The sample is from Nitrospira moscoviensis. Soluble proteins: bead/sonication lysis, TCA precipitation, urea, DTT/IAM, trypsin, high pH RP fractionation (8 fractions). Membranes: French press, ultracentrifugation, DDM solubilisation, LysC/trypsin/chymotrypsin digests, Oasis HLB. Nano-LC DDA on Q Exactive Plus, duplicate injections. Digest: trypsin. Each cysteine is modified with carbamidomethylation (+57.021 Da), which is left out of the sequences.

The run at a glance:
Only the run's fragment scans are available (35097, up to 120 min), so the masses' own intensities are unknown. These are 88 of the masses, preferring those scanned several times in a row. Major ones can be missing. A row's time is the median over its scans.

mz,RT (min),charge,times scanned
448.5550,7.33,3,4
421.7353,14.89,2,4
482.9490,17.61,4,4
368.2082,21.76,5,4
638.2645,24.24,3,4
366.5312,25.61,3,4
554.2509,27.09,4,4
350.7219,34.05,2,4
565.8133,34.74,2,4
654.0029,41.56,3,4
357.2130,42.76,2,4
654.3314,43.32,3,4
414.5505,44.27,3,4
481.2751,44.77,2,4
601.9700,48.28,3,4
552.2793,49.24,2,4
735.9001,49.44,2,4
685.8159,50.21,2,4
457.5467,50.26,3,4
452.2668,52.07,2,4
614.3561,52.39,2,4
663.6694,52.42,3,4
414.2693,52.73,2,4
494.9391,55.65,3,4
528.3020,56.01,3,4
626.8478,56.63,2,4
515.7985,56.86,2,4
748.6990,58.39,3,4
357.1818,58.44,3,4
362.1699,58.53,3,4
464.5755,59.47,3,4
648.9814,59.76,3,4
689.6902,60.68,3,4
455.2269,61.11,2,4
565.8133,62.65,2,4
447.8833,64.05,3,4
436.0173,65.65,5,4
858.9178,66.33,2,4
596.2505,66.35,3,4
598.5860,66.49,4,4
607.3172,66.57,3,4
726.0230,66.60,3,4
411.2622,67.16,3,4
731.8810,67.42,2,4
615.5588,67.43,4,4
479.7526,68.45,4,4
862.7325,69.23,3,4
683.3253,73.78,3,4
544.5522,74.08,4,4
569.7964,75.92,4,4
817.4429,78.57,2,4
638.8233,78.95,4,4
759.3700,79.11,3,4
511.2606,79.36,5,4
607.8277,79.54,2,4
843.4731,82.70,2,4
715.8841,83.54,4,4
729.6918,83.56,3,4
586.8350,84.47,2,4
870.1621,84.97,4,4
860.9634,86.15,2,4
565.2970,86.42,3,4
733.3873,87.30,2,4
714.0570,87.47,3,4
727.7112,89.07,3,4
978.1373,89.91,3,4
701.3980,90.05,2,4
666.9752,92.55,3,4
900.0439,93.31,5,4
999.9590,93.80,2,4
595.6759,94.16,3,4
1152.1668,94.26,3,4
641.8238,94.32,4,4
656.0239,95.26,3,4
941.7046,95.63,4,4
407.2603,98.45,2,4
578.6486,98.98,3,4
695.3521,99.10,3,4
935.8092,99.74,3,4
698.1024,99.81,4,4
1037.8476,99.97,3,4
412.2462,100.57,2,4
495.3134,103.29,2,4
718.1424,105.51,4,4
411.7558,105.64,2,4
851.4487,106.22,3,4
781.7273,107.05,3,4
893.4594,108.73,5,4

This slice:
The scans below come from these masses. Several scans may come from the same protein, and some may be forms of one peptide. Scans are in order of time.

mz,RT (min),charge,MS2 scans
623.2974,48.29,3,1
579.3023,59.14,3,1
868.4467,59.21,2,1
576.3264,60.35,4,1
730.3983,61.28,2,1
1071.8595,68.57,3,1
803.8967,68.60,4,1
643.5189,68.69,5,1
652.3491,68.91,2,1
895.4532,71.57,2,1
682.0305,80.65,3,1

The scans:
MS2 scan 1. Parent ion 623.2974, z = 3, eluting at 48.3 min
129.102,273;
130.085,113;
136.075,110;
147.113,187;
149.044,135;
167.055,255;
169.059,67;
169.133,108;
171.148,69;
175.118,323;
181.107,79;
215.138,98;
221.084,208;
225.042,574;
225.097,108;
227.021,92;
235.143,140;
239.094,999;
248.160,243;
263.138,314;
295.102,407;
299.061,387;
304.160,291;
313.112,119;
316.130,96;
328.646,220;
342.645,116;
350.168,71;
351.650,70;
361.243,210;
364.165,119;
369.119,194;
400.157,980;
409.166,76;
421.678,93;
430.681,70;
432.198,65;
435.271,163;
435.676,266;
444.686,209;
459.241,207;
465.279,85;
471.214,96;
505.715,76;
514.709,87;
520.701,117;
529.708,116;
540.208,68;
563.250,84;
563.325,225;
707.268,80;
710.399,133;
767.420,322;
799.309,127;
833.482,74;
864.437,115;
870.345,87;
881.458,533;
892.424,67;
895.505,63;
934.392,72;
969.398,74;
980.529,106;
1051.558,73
Possible sequences:
- EGPGHSHDAVNGFQFLR (confident)
Source protein: S-transferase (yqjG, A0A0K2GH94)
Peak assignments: 169.059 [b2-H2O+]; 175.118 [y1+]; 342.645 [b7-H2O++]; 351.650 [b7++]; 400.157 [b8-H2O++]; 409.166 [b8++]; 435.271 [y3+]; 435.676 [b9-H2O++]; 444.686 [b9++]; 563.325 [y4+]; 710.399 [y5+]; 767.420 [y6+]; 799.309 [b8-H2O+]; 864.437 [y7-NH3+]; 870.345 [b9-H2O+]; 881.458 [y7+]; 980.529 [y8+]; 1051.558 [y9+]

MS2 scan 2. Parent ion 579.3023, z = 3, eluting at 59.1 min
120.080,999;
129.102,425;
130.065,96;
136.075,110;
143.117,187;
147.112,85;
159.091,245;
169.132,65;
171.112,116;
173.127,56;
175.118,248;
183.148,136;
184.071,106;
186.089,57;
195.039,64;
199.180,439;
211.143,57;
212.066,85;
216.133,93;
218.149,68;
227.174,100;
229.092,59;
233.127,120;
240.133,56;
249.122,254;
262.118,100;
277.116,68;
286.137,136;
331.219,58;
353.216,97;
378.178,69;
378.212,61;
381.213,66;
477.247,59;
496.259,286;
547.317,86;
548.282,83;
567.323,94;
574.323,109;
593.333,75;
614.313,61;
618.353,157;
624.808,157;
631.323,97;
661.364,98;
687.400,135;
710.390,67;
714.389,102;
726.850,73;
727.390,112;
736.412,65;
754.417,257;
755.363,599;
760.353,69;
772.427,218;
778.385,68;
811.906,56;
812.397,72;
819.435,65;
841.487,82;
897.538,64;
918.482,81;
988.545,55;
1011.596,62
Possible sequences:
- LLGGFAADTLTSEERR (fairly confident)
Source protein: Uncharacterized protein (NITMOv2_1058, A0A0K2G9F8)
Peak assignments: 120.080 [F immonium]; 175.118 [y1+]; 199.180 [a2+]; 227.174 [b2+]; 262.118 [internal-GGF]; 331.219 [y2+]; 496.259 [y8++]; 624.808 [y11++]; 726.850 [y13++]; 755.363 [y14++]; 760.353 [y6-NH3+]; 811.906 [y15++]

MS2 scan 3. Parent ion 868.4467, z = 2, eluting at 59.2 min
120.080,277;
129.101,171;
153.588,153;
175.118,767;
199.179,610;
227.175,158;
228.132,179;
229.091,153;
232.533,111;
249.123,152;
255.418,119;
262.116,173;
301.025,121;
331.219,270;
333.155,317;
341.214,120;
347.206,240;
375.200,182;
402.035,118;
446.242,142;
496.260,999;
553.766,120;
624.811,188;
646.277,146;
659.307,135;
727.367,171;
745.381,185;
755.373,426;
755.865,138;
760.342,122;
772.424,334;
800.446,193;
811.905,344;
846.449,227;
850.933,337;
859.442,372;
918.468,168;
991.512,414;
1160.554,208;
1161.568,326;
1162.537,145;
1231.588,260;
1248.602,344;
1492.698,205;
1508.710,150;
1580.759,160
Same neutral mass as scan 2, at another charge and at about the same time. Shared peaks include scan 2's b2+, y1+, y2+, y8++, y11++, y14++ and y15++.
Possible sequences:
- LLGGFAADTLTSEERR (confident)
Source protein: Uncharacterized protein (NITMOv2_1058, A0A0K2G9F8)
Peak assignments: 120.080 [F immonium]; 175.118 [y1+]; 199.179 [a2+]; 227.175 [b2+]; 228.132 [internal-LGG]; 262.116 [internal-GGF]; 331.219 [y2+]; 333.155 [internal-GGFA]; 341.214 [b4+]; 375.200 [internal-LGGF]; 496.260 [y8++]; 553.766 [y9++]; 624.811 [y11++]; 659.307 [y5-NH3+]; 727.367 [b8-H2O+]; 745.381 [b8+]; 755.373 [y14++]; 811.905 [y15++]; 859.442 [precursor-H2O++]; 991.512 [y8+]; 1160.554 [y10-NH3+]; 1231.588 [y11-NH3+]; 1248.602 [y11+]; 1492.698 [y14-NH3+]

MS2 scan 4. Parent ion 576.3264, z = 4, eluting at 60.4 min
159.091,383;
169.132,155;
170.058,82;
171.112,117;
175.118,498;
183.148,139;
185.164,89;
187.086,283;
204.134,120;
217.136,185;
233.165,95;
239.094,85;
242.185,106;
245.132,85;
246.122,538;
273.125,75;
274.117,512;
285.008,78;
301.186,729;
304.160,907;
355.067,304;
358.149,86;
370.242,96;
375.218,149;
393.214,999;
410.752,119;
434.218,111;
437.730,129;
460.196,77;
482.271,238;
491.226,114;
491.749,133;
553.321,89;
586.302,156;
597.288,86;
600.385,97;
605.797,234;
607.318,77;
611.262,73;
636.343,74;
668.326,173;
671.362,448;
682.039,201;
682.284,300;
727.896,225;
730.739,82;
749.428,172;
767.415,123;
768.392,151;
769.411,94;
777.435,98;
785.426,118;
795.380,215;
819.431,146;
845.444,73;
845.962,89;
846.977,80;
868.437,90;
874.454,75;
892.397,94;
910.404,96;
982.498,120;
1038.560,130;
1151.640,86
Possible sequences:
- LKQLEHVIGLTAVDPIRDER (confident)
Source protein: S-transferase (yqjG, A0A0K2GH94)
Peak assignments: 175.118 [y1+]; 233.165 [b4-H2O++]; 242.185 [b2+]; 304.160 [y2+]; 370.242 [b3+]; 375.218 [b6++]; 393.214 [y6++]; 482.271 [internal-DPIR]; 491.749 [y8-NH3++]; 586.302 [y10++]; 607.318 [y16+++]; 671.362 [y12++]; 727.896 [y13++]; 749.428 [b6+]; 767.415 [y6-H2O+]; 768.392 [y6-NH3+]; 777.435 [y14++]; 785.426 [y6+]; 845.962 [y15++]; 982.498 [y8-NH3+]; 1151.640 [precursor++]

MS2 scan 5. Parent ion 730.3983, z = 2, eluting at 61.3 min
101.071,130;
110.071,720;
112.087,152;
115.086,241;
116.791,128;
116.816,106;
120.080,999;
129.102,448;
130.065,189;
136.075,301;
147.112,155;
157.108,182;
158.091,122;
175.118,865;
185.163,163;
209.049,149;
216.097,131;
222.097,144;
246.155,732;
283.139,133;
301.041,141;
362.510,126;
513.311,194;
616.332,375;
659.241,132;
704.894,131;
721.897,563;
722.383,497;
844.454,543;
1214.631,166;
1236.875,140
Possible sequences:
- RLFQALDQLEAR (fairly confident)
Source protein: S-transferase (yqjG, A0A0K2GH94)
Peak assignments: 101.071 [Q immonium]; 120.080 [F immonium]; 158.091 [y1-NH3+]; 175.118 [y1+]; 246.155 [y2+]; 616.332 [y5+]; 844.454 [b7+]; 1214.631 [b10+]

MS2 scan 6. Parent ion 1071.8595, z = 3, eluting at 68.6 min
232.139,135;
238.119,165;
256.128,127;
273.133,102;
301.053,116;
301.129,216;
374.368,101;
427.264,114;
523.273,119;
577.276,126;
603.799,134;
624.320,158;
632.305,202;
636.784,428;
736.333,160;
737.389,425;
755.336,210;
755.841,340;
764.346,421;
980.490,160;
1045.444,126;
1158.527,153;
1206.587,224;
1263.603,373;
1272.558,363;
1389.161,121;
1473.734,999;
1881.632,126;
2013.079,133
Possible sequences:
- HYYITHDDINPTGIVPIGPEQDLTGPHGR selected as M+1 (fairly confident)
Source protein: S-transferase (yqjG, A0A0K2GH94)
Peak assignments: 232.139 [y2+]; 238.119 [internal-PTG-H2O]; 256.128 [internal-PTG]; 273.133 [a2+]; 301.129 [b2+]; 523.273 [y5+]; 577.276 [b4+]; 603.799 [y11++]; 624.320 [y6+]; 632.305 [y12++]; 636.784 [b10++]; 755.336 [b13-H2O++]; 755.841 [b13-NH3++]; 764.346 [b13++]; 980.490 [y9+]; 1045.444 [b8+]; 1158.527 [b9+]; 1206.587 [y11+]; 1263.603 [y12+]; 1272.558 [b10+]; 1473.734 [y14+]

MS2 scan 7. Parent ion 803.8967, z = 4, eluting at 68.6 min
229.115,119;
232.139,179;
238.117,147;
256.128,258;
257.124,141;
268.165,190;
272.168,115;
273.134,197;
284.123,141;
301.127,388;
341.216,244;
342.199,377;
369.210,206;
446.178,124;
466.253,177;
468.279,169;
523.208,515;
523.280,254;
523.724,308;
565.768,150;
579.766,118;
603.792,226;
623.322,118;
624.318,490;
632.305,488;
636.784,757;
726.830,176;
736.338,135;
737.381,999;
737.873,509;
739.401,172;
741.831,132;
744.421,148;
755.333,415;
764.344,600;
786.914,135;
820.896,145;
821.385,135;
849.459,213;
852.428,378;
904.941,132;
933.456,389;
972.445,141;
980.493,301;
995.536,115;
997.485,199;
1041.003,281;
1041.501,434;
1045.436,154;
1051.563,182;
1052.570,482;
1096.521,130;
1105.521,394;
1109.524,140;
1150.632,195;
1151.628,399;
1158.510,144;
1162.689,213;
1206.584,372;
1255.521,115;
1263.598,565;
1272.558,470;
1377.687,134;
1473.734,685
Possible sequences:
- HYYITHDDINPTGIVPIGPEQDLTGPHGR (confident)
Source protein: S-transferase (yqjG, A0A0K2GH94)
Peak assignments: 229.115 [internal-DI]; 232.139 [y2+]; 238.117 [internal-PTG-H2O]; 256.128 [internal-PTG]; 268.165 [internal-PIG]; 273.134 [a2+]; 284.123 [internal-GPE]; 301.127 [b2+]; 369.210 [y7++]; 446.178 [b3-H2O+]; 466.253 [y4+]; 468.279 [internal-PTGIV]; 523.280 [y5+]; 579.766 [b9++]; 603.792 [y11++]; 624.318 [y6+]; 632.305 [y12++]; 636.784 [b10++]; 726.830 [b12-H2O++]; 737.381 [y14++]; 755.333 [b13-H2O++]; 764.344 [b13++]; 786.914 [y15++]; 820.896 [b14++]; 852.428 [y8+]; 980.493 [y9+]; 1045.436 [b8+]; 1109.524 [y10+]; 1158.510 [b9+]; 1206.584 [y11+]; 1255.521 [b10-NH3+]; 1263.598 [y12+]; 1272.558 [b10+]; 1473.734 [y14+]

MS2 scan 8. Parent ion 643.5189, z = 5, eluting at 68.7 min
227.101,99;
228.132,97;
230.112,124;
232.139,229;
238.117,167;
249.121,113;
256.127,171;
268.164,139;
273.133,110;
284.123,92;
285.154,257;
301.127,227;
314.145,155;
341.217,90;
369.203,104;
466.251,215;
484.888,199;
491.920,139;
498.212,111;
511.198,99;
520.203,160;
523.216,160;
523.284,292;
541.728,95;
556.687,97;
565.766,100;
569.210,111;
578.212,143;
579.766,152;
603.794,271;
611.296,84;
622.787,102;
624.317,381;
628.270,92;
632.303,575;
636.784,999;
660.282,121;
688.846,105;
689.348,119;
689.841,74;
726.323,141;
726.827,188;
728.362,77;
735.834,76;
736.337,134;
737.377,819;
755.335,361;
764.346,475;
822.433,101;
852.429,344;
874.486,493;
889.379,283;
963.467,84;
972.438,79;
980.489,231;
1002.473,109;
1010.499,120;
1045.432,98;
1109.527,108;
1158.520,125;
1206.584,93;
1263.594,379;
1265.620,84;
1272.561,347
Possible sequences:
- HYYITHDDINPTGIVPIGPEQDLTGPHGR selected as M+1 (confident)
Source protein: S-transferase (yqjG, A0A0K2GH94)
Peak assignments: 227.101 [internal-PE]; 228.132 [internal-IN]; 232.139 [y2+]; 238.117 [internal-PTG-H2O]; 256.127 [internal-PTG]; 268.164 [internal-PIG]; 273.133 [a2+]; 284.123 [internal-GPE]; 301.127 [b2+]; 369.203 [y3+]; 466.251 [y4+]; 491.920 [y14+++]; 523.216 [b8++]; 579.766 [b9++]; 603.794 [y11++]; 624.317 [y6+]; 628.270 [b10-NH3++]; 632.303 [y12++]; 636.784 [b10++]; 688.846 [y13++]; 689.348 [y13++ isotope]; 726.827 [b12-H2O++]; 728.362 [y14-H2O++]; 735.834 [b12++]; 736.337 [b12++ isotope]; 737.377 [y14++]; 755.335 [b13-H2O++]; 764.346 [b13++]; 852.429 [y8+]; 963.467 [y9-NH3+]; 980.489 [y9+]; 1045.432 [b8+]; 1109.527 [y10+]; 1158.520 [b9+]; 1206.584 [y11+]; 1263.594 [y12+]; 1272.561 [b10+]

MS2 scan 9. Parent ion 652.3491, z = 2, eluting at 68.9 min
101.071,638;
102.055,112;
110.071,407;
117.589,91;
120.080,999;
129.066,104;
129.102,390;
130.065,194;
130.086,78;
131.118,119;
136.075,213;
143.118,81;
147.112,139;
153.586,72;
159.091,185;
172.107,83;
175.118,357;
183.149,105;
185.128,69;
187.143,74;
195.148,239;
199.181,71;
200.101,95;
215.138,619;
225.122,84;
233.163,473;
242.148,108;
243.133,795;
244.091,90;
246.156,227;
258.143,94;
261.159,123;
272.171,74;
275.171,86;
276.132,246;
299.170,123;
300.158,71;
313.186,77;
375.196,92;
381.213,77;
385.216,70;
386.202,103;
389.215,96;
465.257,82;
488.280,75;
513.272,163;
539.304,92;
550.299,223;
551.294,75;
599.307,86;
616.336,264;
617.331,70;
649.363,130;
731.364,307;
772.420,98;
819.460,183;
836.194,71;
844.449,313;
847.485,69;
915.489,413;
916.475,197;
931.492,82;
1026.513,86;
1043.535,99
Compared with scan 5, this peptide measures about 156.10 Da lighter. Shared peaks include scan 5's y1+, y2+ and y5+.
Possible sequences:
- LFQALDQLEAR (confident)
Source protein: S-transferase (yqjG, A0A0K2GH94)
Peak assignments: 101.071 [Q immonium]; 102.055 [E immonium]; 120.080 [F immonium]; 175.118 [y1+]; 233.163 [a2+]; 246.156 [y2+]; 261.159 [b2+]; 300.158 [y5-NH3++]; 313.186 [internal-QAL]; 375.196 [y3+]; 389.215 [b3+]; 488.280 [y4+]; 513.272 [y9-H2O++]; 599.307 [y5-NH3+]; 616.336 [y5+]; 731.364 [y6+]; 844.449 [y7+]; 915.489 [y8+]; 1026.513 [y9-NH3+]; 1043.535 [y9+]

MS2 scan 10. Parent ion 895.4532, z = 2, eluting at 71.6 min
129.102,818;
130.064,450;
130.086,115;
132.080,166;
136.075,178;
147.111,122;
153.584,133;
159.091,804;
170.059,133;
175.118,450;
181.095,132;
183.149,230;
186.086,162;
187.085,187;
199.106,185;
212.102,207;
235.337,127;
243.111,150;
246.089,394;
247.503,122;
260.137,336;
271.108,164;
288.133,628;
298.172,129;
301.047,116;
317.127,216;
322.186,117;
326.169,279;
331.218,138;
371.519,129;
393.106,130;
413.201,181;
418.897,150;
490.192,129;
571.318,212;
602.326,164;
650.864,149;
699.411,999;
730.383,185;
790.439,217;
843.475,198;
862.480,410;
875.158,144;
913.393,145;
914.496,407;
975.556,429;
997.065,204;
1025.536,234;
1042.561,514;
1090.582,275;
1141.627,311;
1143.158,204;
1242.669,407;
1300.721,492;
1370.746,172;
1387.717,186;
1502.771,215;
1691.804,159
Possible sequences:
- WTDSPLDLYPEGLRK (confident)
Source protein: S-transferase (yqjG, A0A0K2GH94)
Peak assignments: 129.102 [y1-H2O+]; 130.086 [y1-NH3+]; 136.075 [Y immonium]; 147.111 [y1+]; 159.091 [W immonium]; 260.137 [a2+]; 288.133 [b2+]; 298.172 [internal-SPL]; 326.169 [internal-PLD]; 413.201 [internal-DSPL]; 490.192 [b4+]; 650.864 [y11++]; 699.411 [y6+]; 862.480 [y7+]; 975.556 [y8+]; 1090.582 [y9+]; 1300.721 [y11+]; 1502.771 [y13+]

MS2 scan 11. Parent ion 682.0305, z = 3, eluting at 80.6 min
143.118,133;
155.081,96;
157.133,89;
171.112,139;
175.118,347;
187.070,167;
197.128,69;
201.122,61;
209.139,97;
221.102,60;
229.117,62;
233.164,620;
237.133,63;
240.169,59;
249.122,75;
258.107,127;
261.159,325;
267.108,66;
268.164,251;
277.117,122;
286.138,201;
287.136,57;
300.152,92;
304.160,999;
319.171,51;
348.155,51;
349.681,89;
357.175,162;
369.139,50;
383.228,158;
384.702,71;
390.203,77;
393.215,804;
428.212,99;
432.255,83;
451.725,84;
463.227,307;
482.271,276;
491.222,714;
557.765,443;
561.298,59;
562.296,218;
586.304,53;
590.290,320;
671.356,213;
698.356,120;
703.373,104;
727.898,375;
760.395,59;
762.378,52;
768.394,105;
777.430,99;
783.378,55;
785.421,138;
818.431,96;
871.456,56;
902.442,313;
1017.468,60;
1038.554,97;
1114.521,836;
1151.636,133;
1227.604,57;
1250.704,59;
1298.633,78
Against scan 4, the neutral mass is about 258.21 Da lighter. The peaks in common include scan 4's y1+, y2+, y6+, y6++, y10++, y12++, y13++ and y14++. Moved by the same mass: scan 4's b6+ to 491.222 (b4+ here).
Possible sequences:
- (-17.03)-QLEHVIGLTAVDPIRDER (fairly confident)
Source protein: S-transferase (yqjG, A0A0K2GH94)
Peak assignments: 175.118 [y1+]; 197.128 [a2+]; 286.138 [internal-AVD]; 287.136 [y2-NH3+]; 304.160 [y2+]; 384.702 [y6-NH3++]; 393.215 [y6++]; 463.227 [a4+]; 482.271 [internal-DPIR]; 491.222 [b4+]; 562.296 [a5+]; 586.304 [y10++]; 590.290 [b5+]; 671.356 [y12++]; 703.373 [b6+]; 727.898 [y13++]; 760.395 [b7+]; 768.394 [y6-NH3+]; 777.430 [y14++]; 785.421 [y6+]
Looks chimeric with: LFEAGEVAIPDGFHELGSR, charge 3, m/z 682.01; its peaks: 261.159 [b2+]; 319.171 [y3+]; 390.203 [b3+]; 432.255 [y4+]; 561.298 [y5+]; 698.356 [y6+]; 902.442 [y8+]; 1017.468 [y9+]; 1114.521 [y10+]; 1227.604 [y11+]

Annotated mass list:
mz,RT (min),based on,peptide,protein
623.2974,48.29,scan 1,EGPGHSHDAVNGFQFLR,yqjG
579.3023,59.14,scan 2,LLGGFAADTLTSEERR,Uncharacterized protein (A0A0K2G9F8)
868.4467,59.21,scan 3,LLGGFAADTLTSEERR,Uncharacterized protein (A0A0K2G9F8)
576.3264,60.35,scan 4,LKQLEHVIGLTAVDPIRDER,yqjG
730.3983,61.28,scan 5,RLFQALDQLEAR,yqjG
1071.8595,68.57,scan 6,HYYITHDDINPTGIVPIGPEQDLTGPHGR selected as M+1,yqjG
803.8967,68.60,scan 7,HYYITHDDINPTGIVPIGPEQDLTGPHGR,yqjG
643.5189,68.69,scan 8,HYYITHDDINPTGIVPIGPEQDLTGPHGR selected as M+1,yqjG
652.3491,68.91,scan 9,LFQALDQLEAR,yqjG
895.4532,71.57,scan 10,WTDSPLDLYPEGLRK,yqjG
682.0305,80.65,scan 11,(-17.03)-QLEHVIGLTAVDPIRDER,yqjG

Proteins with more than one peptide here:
- Scans 1, 4, 5, 6, 7, 8, 9, 10 and 11: 7 peptides of S-transferase (yqjG, A0A0K2GH94). These scans cover residues 63-82, 88-104, 150-164, 199-210 and 282-310 of its 314 residues.